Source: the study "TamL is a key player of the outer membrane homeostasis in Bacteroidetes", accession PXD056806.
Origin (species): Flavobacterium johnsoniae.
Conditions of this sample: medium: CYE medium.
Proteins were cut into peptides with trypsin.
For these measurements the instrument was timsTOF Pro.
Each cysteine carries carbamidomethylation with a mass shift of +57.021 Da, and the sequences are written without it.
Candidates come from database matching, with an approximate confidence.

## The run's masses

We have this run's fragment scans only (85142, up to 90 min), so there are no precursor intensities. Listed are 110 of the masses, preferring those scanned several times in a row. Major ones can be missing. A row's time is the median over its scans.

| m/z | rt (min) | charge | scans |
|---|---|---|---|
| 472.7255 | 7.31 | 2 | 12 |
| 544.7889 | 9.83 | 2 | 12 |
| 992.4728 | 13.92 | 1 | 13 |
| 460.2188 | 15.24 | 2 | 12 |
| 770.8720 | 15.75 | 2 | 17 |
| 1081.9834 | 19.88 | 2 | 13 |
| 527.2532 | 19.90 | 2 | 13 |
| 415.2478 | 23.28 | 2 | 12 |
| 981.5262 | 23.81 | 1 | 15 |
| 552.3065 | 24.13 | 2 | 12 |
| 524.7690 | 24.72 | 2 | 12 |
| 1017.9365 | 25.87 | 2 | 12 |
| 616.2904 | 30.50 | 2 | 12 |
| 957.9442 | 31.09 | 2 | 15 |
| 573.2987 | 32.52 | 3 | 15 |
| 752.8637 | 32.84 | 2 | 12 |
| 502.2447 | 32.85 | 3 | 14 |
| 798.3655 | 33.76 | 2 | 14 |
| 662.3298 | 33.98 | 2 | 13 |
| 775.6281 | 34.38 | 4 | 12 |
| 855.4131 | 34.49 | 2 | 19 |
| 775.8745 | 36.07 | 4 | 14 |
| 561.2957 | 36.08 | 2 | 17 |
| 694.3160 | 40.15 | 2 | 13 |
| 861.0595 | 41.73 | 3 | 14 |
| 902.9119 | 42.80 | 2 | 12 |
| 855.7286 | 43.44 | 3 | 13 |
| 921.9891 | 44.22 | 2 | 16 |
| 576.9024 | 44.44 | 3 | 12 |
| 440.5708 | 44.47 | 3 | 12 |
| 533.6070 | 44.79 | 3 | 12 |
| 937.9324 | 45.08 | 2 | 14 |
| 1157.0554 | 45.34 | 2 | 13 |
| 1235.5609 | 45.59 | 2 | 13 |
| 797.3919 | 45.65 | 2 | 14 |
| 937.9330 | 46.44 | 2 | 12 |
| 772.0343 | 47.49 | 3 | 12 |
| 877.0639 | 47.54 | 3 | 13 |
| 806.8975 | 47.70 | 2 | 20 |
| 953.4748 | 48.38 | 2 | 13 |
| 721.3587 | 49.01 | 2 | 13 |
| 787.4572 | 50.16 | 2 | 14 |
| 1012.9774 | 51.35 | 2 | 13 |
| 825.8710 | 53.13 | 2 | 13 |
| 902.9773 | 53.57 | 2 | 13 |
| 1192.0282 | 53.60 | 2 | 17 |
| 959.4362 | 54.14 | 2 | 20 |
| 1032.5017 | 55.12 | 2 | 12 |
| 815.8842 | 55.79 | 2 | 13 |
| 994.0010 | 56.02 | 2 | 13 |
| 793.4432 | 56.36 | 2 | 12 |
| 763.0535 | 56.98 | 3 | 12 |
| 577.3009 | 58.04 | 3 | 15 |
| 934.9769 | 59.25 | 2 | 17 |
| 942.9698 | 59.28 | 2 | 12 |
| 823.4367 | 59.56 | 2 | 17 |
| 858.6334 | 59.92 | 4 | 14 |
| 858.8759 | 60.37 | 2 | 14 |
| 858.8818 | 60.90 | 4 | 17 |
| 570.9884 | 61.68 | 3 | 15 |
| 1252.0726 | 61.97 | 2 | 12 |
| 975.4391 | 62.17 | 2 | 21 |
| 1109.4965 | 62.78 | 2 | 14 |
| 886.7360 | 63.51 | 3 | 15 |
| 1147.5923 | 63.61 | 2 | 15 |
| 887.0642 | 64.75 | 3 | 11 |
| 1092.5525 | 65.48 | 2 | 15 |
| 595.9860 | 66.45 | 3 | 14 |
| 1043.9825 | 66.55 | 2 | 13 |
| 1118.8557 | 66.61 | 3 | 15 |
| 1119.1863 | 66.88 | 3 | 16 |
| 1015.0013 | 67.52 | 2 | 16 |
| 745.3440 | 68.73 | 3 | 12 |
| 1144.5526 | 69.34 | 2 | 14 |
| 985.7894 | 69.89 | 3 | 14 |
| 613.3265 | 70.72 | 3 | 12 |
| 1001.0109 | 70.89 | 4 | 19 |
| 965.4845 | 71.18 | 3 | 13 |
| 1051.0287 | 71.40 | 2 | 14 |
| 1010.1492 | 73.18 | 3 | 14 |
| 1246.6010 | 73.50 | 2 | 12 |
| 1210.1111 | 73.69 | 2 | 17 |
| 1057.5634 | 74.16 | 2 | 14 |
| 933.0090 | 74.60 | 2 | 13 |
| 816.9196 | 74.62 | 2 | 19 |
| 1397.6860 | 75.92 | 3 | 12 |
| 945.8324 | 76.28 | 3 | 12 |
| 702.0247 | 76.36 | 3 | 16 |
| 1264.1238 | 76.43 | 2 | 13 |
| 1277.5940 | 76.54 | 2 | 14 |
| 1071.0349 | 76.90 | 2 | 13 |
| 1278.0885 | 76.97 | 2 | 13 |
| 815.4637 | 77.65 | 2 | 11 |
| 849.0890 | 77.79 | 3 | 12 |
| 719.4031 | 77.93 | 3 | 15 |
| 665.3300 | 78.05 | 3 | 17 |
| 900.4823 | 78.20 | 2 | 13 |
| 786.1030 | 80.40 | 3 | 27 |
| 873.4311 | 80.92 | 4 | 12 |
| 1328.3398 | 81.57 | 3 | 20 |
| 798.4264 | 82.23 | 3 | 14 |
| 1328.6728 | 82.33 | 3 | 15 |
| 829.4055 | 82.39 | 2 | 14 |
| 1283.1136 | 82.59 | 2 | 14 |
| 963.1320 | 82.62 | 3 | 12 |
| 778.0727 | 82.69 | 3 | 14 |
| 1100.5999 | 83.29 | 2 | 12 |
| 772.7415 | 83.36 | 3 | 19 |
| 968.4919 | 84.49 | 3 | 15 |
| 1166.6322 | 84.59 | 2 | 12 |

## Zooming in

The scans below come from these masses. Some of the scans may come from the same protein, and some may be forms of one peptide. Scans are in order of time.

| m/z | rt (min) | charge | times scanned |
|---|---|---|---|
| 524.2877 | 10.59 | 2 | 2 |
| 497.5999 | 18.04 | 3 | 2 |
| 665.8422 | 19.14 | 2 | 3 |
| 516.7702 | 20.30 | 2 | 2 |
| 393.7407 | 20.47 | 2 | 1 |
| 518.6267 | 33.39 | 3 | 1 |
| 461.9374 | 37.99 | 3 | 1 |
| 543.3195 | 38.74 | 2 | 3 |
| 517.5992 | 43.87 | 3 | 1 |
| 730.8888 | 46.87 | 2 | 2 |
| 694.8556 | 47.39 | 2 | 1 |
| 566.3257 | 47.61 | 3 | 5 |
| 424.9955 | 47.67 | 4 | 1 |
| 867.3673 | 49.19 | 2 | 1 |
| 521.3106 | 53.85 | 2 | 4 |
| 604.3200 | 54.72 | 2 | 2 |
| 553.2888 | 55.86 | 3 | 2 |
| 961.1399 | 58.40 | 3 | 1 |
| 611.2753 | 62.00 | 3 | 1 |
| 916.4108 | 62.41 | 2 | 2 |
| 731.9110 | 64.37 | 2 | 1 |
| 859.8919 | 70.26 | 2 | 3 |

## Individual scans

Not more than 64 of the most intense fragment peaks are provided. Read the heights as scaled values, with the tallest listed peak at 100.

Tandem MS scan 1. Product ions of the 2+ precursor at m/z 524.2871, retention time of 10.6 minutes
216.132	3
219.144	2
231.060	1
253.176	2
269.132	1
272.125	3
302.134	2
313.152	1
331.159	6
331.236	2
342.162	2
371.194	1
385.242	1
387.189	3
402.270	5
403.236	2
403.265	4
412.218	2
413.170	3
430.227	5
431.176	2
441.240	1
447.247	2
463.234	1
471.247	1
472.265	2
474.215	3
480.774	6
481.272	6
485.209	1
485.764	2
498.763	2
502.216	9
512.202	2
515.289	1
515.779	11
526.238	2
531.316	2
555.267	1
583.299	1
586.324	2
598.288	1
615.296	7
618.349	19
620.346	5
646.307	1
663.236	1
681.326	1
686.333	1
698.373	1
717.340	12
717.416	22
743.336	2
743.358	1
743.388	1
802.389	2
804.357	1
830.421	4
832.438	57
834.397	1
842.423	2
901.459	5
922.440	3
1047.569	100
Assigned peaks: {"y3 +IAK": 331.236, "y4 +A": 402.270, "y5 +E": 531.316, "y6 +S": 618.349, "y7 +V": 717.416, "y8 +D": 832.438, "y9^2+ +K": 480.774, "b2 +SK": 216.132, "b3 +D": 331.159, "b4 +V": 430.227, "b6 +SE": 646.307, "b7 +A": 717.340, "b8 +I": 830.421, "b9 +A": 901.459, "y4-17": 385.242, "y9-17^2+": 472.265, "b3-18": 313.152, "b4-18": 412.218, "precursor-18^2+": 515.289, "precursor-17^2+": 515.779, "precursor": 1047.569, "int(DVS)": 302.134, "int(VSEA)": 387.189, "int(DVSE)": 431.176, "y9^2+ isotope": 481.272}
Plausible peptides:
- SKDVSEAIAK | 99%

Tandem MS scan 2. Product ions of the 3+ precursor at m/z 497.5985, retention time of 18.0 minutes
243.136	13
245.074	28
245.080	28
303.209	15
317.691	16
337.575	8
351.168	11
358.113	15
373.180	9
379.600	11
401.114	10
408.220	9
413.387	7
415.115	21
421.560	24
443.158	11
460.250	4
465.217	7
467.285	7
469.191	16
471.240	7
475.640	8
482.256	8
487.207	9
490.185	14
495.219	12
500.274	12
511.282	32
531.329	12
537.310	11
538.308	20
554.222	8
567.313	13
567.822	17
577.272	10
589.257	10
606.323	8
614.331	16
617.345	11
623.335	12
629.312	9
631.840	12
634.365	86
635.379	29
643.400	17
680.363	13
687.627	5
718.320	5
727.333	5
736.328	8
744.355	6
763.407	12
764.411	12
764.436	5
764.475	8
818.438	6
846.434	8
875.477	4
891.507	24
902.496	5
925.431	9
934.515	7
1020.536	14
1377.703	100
Assigned peaks: {"y2 +KR": 303.209, "y4 +AY": 537.310, "y5 +P": 634.365, "y5^2+": 317.691, "y6 +E": 763.407, "y7 +K": 891.507, "y8 +E": 1020.536, "y9^2+ +L": 567.313, "y10^2+ +E": 631.840, "y10^3+": 421.560, "y11 +D": 1377.703, "b4": 471.240, "y5-17": 617.345, "y10-17^2+": 623.335, "int(PAYK)": 460.250}
Plausible peptides:
- IDELEKEPAYKR | 99%

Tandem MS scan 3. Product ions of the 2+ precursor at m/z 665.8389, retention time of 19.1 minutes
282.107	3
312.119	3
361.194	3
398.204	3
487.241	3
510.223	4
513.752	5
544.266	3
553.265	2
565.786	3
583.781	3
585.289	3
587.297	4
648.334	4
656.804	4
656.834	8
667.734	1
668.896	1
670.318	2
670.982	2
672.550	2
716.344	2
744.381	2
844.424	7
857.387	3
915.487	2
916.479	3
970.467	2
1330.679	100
Assigned peaks: {"y2 +WR": 361.194, "y4 +PE": 587.297, "y5 +E": 716.344, "y6 +K": 844.424, "y9^2+ +NTA": 565.786, "b5": 487.241, "b7 +KE": 744.381, "b9 +PE": 970.467, "b4-18": 398.204, "precursor-18^2+": 656.834}
Plausible peptides:
- ISNTAKEPEWR | 99%

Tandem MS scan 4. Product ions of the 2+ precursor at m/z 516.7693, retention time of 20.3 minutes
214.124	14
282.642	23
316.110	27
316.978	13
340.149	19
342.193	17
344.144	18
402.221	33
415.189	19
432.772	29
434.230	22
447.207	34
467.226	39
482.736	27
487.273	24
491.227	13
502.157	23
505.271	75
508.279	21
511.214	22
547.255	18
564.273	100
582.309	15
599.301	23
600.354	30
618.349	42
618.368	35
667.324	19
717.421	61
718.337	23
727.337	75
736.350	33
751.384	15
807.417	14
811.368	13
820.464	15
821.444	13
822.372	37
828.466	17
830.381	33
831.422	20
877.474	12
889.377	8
Assigned peaks: {"y4": 434.230, "y5 +A": 505.271, "y6 +L": 618.349, "y7 +V": 717.421, "b3 +ADE": 316.110, "b4 +V": 415.189, "b6 +LA": 599.301, "y6-18": 600.354, "y8-18": 828.466, "int(DEV)": 344.144}
Plausible peptides:
- ADEVLATASR | 90%

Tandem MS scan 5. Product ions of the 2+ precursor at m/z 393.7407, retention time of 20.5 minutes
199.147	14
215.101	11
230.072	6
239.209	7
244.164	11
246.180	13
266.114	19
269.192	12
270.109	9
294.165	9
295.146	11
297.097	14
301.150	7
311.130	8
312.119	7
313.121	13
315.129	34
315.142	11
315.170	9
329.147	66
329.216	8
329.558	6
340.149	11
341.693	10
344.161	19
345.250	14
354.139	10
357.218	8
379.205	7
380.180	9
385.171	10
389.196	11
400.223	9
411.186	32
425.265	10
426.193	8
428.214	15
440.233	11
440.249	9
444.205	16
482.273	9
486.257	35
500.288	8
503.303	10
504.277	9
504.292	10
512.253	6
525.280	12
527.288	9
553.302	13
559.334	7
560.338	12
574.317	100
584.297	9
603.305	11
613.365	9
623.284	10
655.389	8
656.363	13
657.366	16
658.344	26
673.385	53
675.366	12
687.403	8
Assigned peaks: nothing assigned
Plausible peptides: unidentified

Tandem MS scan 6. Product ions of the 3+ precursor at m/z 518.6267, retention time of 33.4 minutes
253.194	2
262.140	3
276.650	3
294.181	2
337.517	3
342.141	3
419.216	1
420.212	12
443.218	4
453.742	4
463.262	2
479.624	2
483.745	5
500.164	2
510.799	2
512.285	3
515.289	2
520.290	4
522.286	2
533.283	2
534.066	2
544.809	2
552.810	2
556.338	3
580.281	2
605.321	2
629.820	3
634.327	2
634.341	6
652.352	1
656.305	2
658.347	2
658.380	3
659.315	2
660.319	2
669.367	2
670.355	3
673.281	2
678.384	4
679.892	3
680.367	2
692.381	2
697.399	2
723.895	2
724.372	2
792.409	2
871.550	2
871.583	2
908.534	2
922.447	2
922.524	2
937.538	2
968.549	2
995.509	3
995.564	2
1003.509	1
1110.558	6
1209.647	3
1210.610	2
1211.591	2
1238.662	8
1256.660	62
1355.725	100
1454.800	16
Assigned peaks: {"y2 +DK": 262.140, "y4 +SA": 420.212, "y6 +TI": 634.341, "y8 +SA": 792.409, "y10 +PN": 1003.509, "y12 +PR": 1256.660, "y13 +V": 1355.725, "y14 +V": 1454.800, "y5-18": 515.289, "y12-18": 1238.662, "y13-18^2+": 669.367}
Plausible peptides:
- VVVPRPNSATISADK | 99%

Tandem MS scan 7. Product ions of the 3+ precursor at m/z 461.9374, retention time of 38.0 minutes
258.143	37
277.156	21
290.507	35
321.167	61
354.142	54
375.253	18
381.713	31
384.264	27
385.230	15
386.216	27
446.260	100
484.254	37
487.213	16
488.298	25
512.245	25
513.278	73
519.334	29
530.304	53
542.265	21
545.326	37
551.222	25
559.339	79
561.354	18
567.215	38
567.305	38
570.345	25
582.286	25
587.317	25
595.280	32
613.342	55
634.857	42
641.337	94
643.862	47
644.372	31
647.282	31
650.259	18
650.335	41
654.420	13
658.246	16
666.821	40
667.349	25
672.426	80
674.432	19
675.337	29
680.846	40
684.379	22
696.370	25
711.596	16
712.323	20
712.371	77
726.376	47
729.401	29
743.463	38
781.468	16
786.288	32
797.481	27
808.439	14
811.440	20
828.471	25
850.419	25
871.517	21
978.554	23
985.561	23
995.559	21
Assigned peaks: {"y4": 446.260, "y5 +L": 559.339, "y6 +L": 672.426, "y7 +A": 743.463, "y8 +Q": 871.517, "b4": 513.278, "b5 +Q": 641.337, "b5^2+": 321.167, "b6 +A": 712.371, "b9 +LLG": 995.559, "y2-18": 258.143, "y6-18": 654.420, "b7-17": 808.439, "a5": 613.342, "a6": 684.379, "int(RQEQ)": 542.265}
Plausible peptides:
- VRQEQALLGIEK | 99%

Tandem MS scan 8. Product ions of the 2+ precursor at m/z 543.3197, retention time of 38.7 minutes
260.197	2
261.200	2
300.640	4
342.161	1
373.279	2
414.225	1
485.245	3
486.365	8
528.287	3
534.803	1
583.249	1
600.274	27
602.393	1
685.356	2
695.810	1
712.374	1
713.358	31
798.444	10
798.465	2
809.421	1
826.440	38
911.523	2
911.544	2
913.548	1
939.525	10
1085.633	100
Assigned peaks: {"y2 +IK": 260.197, "y3 +I": 373.279, "y4 +L": 486.365, "b4": 485.245, "b5 +D": 600.274, "b5^2+": 300.640, "b6 +L": 713.358, "b7 +I": 826.440, "b8 +I": 939.525, "y8-18": 911.523, "b5-17": 583.249, "b7-17": 809.421, "a7": 798.444, "precursor-17^2+": 534.803, "precursor": 1085.633}
Plausible peptides:
- RDNVDLIIK | 99%

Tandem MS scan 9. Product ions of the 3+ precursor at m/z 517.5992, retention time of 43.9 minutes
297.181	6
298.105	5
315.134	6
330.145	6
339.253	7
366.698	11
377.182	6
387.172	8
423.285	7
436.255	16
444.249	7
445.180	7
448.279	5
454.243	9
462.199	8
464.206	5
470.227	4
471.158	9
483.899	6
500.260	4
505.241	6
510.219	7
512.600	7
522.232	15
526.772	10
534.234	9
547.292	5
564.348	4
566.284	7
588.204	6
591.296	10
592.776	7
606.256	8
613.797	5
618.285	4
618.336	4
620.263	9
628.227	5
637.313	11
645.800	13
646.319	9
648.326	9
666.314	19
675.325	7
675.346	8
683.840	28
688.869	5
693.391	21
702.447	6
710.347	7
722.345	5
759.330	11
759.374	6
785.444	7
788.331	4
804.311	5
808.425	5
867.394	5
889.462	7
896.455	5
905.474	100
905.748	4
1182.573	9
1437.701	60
Assigned peaks: {"y4": 436.255, "y5 +K": 564.348, "y6 +E": 693.391, "y7 +D": 808.425, "y8 +P": 905.474, "y9^2+ +F": 526.772, "y10^2+ +E": 591.296, "y12^2+ +GQ": 683.840, "y13 +A": 1437.701, "b6": 646.319, "y12-17^2+": 675.325, "y13-18^2+": 710.347, "int(GQEF)": 462.199, "int(PDEK)": 470.227}
Plausible peptides:
- IAGQEFPDEKAFAK | 99%

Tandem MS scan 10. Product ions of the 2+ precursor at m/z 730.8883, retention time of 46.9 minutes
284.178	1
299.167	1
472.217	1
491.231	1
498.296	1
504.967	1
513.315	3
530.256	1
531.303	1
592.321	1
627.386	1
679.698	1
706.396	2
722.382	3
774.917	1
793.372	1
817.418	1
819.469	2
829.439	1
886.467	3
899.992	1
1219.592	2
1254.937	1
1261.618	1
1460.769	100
Assigned peaks: {"y4": 513.315, "y7 +GQM": 829.439, "y8 +G": 886.467, "y11 +GFE": 1219.592, "b8": 817.418, "precursor-17^2+": 722.382, "precursor": 1460.769}
Plausible peptides:
- KIGFEGGQMPLQR | 90%

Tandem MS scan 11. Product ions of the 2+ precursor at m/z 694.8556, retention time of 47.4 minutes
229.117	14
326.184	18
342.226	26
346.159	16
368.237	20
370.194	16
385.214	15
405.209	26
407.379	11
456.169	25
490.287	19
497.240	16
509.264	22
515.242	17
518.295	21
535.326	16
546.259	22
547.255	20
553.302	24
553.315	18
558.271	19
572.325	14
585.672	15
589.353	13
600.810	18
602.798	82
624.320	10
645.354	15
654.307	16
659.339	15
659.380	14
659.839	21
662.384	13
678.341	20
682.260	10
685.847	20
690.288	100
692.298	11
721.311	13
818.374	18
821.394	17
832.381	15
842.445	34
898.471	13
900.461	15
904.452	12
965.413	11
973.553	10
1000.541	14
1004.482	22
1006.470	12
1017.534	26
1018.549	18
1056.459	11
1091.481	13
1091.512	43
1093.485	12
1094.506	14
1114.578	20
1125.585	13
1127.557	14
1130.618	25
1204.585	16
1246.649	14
Assigned peaks: {"y6": 690.288, "y7 +K": 818.374, "y8 +W": 1004.482, "y9 +S": 1091.512, "y9^2+": 546.259, "y10 +L": 1204.585, "y10^2+": 602.798, "y11^2+ +L": 659.339, "b10": 1127.557, "b5-18": 553.315, "precursor-18^2+": 685.847, "y11^2+ isotope": 659.839}
Plausible peptides:
- ALLSWKPESDDK | 99%

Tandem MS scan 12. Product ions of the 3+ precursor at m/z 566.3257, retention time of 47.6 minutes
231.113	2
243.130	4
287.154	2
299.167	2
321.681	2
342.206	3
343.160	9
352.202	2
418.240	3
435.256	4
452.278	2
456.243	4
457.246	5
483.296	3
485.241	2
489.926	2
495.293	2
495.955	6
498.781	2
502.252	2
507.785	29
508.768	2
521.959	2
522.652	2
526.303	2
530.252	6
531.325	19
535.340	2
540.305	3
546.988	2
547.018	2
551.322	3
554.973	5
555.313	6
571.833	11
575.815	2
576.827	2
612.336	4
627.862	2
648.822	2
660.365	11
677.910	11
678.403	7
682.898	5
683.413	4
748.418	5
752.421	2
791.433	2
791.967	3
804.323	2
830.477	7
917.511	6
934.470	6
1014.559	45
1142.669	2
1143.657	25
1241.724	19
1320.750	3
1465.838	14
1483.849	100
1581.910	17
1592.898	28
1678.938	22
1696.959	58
Assigned peaks: {"y3 +KDR": 418.240, "y4 +L": 531.325, "y5 +E": 660.365, "y7 +GL": 830.477, "y8 +S": 917.511, "y9 +P": 1014.559, "y9^2+": 507.785, "y10 +K": 1142.669, "y10^2+": 571.833, "y11 +V": 1241.724, "y12^2+ +L": 677.910, "y13 +E": 1483.849, "y14^2+ +V": 791.967, "b3 +NVE": 343.160, "b4 +L": 456.243, "b5 +V": 555.313, "b6 +K": 683.413, "b6^2+": 342.206, "y5-18^2+": 321.681, "y9-18^2+": 498.781, "y13-18": 1465.838, "precursor": 1696.959}
Plausible peptides:
- NVELVKPSGLELKDR | 99%

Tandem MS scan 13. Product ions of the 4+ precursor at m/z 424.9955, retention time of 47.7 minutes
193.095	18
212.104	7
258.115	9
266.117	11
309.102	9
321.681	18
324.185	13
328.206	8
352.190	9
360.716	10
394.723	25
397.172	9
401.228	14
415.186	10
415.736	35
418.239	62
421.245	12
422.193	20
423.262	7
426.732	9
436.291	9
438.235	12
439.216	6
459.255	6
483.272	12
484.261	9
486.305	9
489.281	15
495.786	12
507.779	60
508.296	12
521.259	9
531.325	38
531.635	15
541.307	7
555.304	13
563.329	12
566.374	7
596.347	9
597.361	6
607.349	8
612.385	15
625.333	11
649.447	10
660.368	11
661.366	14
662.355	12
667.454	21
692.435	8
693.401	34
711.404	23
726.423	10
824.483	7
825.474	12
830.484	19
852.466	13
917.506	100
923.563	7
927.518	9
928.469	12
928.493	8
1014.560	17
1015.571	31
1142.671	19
Same neutral mass as scan 12, in a different charge state and at about the same time. Recurring here: that scan's y3, y4, y5, y7, y8, y9, y9^2+ and y10.
Assigned peaks: {"y3 +KDR": 418.239, "y4 +L": 531.325, "y5 +E": 660.368, "y7 +GL": 830.484, "y7^2+": 415.736, "y8 +S": 917.506, "y8^2+": 459.255, "y9 +P": 1014.560, "y9^2+": 507.779, "y10 +K": 1142.671, "b5": 555.304, "b14^3+": 508.296, "y5-18^2+": 321.681, "b4-18": 438.235, "b4-17": 439.216}
Plausible peptides:
- NVELVKPSGLELKDR | 99%

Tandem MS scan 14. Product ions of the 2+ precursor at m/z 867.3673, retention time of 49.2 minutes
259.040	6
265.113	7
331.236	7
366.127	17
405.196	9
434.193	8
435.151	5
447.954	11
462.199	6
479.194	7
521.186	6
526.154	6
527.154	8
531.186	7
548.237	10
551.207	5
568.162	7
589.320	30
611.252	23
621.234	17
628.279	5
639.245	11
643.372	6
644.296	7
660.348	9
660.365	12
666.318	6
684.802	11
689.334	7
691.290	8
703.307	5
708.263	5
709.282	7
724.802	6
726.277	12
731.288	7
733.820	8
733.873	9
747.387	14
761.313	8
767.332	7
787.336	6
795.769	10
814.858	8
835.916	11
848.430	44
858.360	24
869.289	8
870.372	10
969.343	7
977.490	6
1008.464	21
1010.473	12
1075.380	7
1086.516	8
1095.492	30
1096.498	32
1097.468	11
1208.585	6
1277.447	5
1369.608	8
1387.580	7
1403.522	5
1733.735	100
Assigned peaks: {"y3 +ALK": 331.236, "y5 +EE": 589.320, "y6 +A": 660.348, "y7 +S": 747.387, "y8 +T": 848.430, "y9 +C": 1008.464, "y10 +S": 1095.492, "y11 +L": 1208.585, "y12^2+ +C": 684.802, "b3 +SYD": 366.127, "b4 +C": 526.154, "b5 +L": 639.245, "b6 +S": 726.277, "b12": 1403.522, "y13-17^2+": 733.820, "y14-18^2+": 814.858, "b5-18": 621.234, "b6-18": 708.263, "b8-18": 969.343, "a5": 611.252, "precursor-18^2+": 858.360, "precursor": 1733.735, "int(LSCT)": 462.199, "int(CLSC)": 521.186, "y10 isotope": 1096.498}
Plausible peptides:
- SYDCLSCTSAEEALK | 99%

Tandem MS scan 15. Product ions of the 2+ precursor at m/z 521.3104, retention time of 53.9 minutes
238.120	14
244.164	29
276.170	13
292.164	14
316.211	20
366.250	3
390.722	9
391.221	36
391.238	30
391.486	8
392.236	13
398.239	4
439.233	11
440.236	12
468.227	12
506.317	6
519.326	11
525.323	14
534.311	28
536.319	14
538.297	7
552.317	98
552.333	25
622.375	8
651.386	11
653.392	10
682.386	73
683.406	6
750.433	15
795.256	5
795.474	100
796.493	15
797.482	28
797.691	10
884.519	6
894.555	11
Assigned peaks: {"y2 +PK": 244.164, "y3 +F": 391.238, "y4 +K": 519.326, "y5 +Y": 682.386, "y6 +I": 795.474, "y6^2+": 398.239, "y7 +V": 894.555, "b5": 651.386, "b6-18^2+": 390.722, "b6-17^2+": 391.221, "int(KF)": 276.170, "int(YK)": 292.164, "int(YKF)": 439.233, "int(IYKF)": 552.317}
Plausible peptides:
- FVIYKFPK | 99%

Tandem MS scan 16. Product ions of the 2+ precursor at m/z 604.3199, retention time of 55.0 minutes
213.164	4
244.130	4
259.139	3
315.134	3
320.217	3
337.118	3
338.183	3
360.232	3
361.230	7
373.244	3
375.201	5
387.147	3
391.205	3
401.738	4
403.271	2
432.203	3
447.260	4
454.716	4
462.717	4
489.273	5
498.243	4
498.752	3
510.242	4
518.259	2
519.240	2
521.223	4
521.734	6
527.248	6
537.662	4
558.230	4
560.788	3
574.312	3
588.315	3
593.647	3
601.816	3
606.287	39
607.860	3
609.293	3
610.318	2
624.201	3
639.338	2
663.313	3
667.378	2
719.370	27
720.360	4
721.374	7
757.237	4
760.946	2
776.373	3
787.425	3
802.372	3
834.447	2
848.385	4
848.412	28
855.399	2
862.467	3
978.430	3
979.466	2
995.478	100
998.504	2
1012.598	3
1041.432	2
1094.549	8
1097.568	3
Assigned peaks: {"y5": 606.287, "y6 +L": 719.370, "y7 +E": 848.412, "y8 +F": 995.478, "y8^2+": 498.243, "y9 +V": 1094.549, "b2 +IV": 213.164, "b3 +F": 360.232, "b4 +E": 489.273, "y2-17": 259.139}
Plausible peptides:
- IVFELSNETR | 99%

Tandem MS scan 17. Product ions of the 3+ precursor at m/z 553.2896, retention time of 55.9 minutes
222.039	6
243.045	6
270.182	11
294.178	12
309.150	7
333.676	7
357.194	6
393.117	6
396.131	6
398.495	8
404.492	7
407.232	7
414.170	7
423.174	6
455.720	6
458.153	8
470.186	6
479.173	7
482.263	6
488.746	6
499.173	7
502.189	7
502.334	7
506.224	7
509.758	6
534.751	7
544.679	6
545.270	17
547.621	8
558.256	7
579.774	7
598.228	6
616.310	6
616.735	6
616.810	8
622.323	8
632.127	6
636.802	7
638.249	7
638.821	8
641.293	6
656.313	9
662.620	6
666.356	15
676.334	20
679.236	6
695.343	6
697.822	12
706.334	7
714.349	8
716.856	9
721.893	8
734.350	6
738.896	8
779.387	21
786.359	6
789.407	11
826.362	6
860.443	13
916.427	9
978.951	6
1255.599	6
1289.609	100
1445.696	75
Assigned peaks: {"y2 +FK": 294.178, "y6": 789.407, "y7 +A": 860.443, "y13": 1289.609, "y15 +GV": 1445.696, "b3 +VIG": 270.182, "y11-17^2+": 579.774, "y13-17^2+": 636.802, "y15-18^2+": 714.349, "b9-18": 666.356}
Plausible peptides:
- VIGVGGGGSNAINHMFK | 90%

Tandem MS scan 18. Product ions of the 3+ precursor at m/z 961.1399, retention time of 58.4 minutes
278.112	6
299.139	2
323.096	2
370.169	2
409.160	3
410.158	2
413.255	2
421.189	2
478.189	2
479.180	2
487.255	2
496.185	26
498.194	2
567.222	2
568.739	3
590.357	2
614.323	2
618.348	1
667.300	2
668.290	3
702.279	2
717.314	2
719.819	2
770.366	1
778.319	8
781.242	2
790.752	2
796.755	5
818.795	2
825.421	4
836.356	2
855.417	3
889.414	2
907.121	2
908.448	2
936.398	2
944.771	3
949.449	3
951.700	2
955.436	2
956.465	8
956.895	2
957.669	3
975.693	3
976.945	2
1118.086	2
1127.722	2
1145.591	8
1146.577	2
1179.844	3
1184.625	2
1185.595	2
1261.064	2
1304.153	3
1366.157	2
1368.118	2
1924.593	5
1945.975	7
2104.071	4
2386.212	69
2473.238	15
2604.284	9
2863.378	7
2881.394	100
Assigned peaks: {"y5": 590.357, "y9^2+": 487.255, "y19": 1945.975, "y21 +GT": 2104.071, "y24 +PGQ": 2386.212, "y25 +S": 2473.238, "y26 +M": 2604.284, "b2 +YN": 278.112, "b3 +M": 409.160, "b4 +S": 496.185, "b7 +PGQ": 778.319, "b9 +GT": 936.398, "b27^2+": 1368.118, "y9-17": 956.465, "y12-17^2+": 614.323, "y24-18^2+": 1184.625, "precursor": 2881.394, "int(SPGQ)": 370.169}
Plausible peptides:
- YNMSPGQGTEATISVTGTLPNGDKVTDK | 90%

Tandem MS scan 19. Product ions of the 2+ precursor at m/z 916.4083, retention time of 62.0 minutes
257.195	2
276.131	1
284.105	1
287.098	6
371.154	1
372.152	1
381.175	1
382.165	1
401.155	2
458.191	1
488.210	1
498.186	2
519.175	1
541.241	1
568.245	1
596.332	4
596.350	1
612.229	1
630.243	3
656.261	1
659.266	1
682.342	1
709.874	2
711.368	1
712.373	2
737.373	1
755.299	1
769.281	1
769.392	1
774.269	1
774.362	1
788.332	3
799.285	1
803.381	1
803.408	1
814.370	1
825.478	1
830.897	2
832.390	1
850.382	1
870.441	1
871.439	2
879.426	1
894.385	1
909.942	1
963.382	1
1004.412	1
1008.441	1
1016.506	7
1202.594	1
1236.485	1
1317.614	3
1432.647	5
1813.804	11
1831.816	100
Assigned peaks: {"y5": 596.332, "y6 +D": 711.368, "y9 +FTG": 1016.506, "y10 +W": 1202.594, "y11 +D": 1317.614, "y12 +D": 1432.647, "b3 +GDN": 287.098, "b6 +IDD": 630.243, "b8 +WF": 963.382, "b11 +TGD": 1236.485, "y2-18": 257.195, "b4-18": 382.165, "b5-17": 498.186, "b6-18": 612.229, "b7-17": 799.285, "precursor": 1831.816}
Plausible peptides:
- GDNIDDWFTGDGYTKK | 99%

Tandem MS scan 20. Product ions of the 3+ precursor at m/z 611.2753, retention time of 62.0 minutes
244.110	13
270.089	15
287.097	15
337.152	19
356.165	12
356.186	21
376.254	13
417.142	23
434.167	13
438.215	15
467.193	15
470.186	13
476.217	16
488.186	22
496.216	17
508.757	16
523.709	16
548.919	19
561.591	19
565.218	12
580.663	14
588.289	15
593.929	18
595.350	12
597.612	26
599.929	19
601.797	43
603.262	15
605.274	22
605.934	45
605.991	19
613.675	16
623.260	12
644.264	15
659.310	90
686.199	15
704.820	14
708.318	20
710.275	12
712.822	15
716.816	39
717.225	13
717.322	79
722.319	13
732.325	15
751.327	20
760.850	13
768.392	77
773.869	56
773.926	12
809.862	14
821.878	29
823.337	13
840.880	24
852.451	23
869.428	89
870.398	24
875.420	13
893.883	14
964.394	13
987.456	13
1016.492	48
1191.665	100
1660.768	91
Assigned peaks: {"y3 +TKK": 376.254, "y6^2+ +DGY": 356.186, "y7 +G": 768.392, "y8 +T": 869.428, "y9 +F": 1016.492, "y9^2+": 508.757, "y10^2+ +W": 601.797, "y11^2+ +D": 659.310, "y12^2+ +D": 716.816, "b3 +GDN": 287.097, "y12-17^2+": 708.318, "y14-17^2+": 821.878, "precursor-18^3+": 605.274, "int(DDW)": 417.142}
Plausible peptides:
- GDNIDDWFTGDGYTKK | 99%

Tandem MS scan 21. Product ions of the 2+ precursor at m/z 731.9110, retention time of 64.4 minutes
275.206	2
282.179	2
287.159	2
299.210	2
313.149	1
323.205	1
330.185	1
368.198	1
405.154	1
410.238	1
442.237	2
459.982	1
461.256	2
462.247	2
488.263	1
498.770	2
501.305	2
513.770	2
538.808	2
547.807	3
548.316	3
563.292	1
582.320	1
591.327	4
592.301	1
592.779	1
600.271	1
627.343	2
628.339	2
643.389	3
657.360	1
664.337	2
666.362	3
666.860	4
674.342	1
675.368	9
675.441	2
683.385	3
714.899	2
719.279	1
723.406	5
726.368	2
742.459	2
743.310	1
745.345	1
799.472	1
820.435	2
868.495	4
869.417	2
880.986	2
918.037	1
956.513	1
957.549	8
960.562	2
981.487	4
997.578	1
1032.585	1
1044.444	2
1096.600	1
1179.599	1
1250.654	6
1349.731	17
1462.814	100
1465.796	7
Assigned peaks: {"y7": 643.389, "y8 +V": 742.459, "y9 +G": 799.472, "y11 +GT": 957.549, "y12^2+ +H": 547.807, "y13^2+ +S": 591.327, "y15 +PA": 1349.731, "y15^2+": 675.368, "b3 +IPA": 282.179, "b6 +SHG": 563.292, "b7 +T": 664.337, "b9 +GV": 820.435, "y5-17": 442.237, "y12-18^2+": 538.808, "y13-18^2+": 582.320, "y15-18^2+": 666.362, "y15-17^2+": 666.860, "b5-18": 488.263, "precursor-17^2+": 723.406, "precursor": 1462.814}
Plausible peptides:
- IPASHGTGVIAGGAVR | 99%

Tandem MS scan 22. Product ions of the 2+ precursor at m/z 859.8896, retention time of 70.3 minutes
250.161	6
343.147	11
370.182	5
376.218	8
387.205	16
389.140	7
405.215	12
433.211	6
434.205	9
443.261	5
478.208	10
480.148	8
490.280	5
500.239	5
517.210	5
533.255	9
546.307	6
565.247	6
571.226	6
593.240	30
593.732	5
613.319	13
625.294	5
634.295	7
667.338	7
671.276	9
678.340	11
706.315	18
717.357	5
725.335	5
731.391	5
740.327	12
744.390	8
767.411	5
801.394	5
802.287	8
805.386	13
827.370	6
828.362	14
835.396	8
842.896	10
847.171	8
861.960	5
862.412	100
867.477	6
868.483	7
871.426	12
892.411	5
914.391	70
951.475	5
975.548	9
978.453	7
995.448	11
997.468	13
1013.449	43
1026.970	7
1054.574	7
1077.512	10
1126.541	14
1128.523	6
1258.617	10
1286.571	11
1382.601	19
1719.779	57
Assigned peaks: {"y5": 625.294, "y6 +D": 740.327, "y8 +SS": 914.391, "y9 +V": 1013.449, "y10 +I": 1126.541, "y11 +C": 1286.571, "b4": 433.211, "b5 +C": 593.240, "b6 +I": 706.315, "b7 +V": 805.386, "b8 +S": 892.411, "y9-18": 995.448, "a4": 405.215, "a5": 565.247}
Plausible peptides:
- LDGFCIVSSDSDFTR | 99%

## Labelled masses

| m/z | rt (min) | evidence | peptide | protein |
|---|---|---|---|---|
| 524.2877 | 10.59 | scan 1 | SKDVSEAIAK | rpsE |
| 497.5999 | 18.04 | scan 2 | IDELEKEPAYKR | ftsZ |
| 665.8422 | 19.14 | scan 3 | ISNTAKEPEWR | Glycosyl hydrolase-like 10 domain-containing protein (A5FAG6) |
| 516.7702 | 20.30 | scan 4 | ADEVLATASR | ftsZ |
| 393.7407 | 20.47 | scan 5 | unassigned | - |
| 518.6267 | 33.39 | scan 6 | VVVPRPNSATISADK | gldM |
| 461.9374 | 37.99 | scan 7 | VRQEQALLGIEK | ftsZ |
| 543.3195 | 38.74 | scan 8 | RDNVDLIIK | Glycosyl hydrolase-like 10 domain-containing protein (A5FAG6) |
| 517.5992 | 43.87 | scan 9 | IAGQEFPDEKAFAK | Glycosyl hydrolase-like 10 domain-containing protein (A5FAG6) |
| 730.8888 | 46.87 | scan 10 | KIGFEGGQMPLQR | rplO |
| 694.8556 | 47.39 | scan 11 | ALLSWKPESDDK | Glycosyl hydrolase-like 10 domain-containing protein (A5FAG6) |
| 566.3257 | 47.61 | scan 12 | NVELVKPSGLELKDR | rpsE |
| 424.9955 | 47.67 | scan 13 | NVELVKPSGLELKDR | rpsE |
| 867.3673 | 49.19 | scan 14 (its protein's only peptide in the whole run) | SYDCLSCTSAEEALK | Response regulator receiver domain-containing protein (A0A1M6UVJ8) (rests on one peptide) |
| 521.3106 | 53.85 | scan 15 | FVIYKFPK | Glycosyl hydrolase-like 10 domain-containing protein (A5FAG6) |
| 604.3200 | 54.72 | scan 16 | IVFELSNETR | ftsZ |
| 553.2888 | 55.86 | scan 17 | VIGVGGGGSNAINHMFK | ftsZ |
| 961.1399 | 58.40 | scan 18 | YNMSPGQGTEATISVTGTLPNGDKVTDK | gldM |
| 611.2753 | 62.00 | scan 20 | GDNIDDWFTGDGYTKK | gldM |
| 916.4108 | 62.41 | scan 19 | GDNIDDWFTGDGYTKK | gldM |
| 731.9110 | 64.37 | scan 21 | IPASHGTGVIAGGAVR | rpsE |
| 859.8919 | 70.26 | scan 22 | LDGFCIVSSDSDFTR | OST-HTH/LOTUS domain-containing protein (A0A1M7BPV6) |

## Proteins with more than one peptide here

- Scans 1, 12, 13 and 21: 3 peptides of Small ribosomal subunit protein uS5 (rpsE, A0A1J7BX65). These scans cover residues 6-20, 59-68 and 103-118 of its 173 residues.
- Scans 2, 4, 7, 16 and 17: 5 peptides of Cell division protein FtsZ (ftsZ, A5FIX1). These scans cover residues 24-40, 151-162, 194-203, 487-496 and 608-619 of its 660 residues.
- Scans 3, 8, 9, 11 and 15: 5 peptides of Glycosyl hydrolase-like 10 domain-containing protein (Fjoh_4809, A5FAG6). These scans cover residues 198-211, 224-232, 333-343, 420-431 and 433-440 of its 493 residues.
- Scans 6, 18, 19 and 20: 3 peptides of GldM (gldM, Q5EGM3). These scans cover residues 121-136, 318-332 and 372-399 of its 513 residues.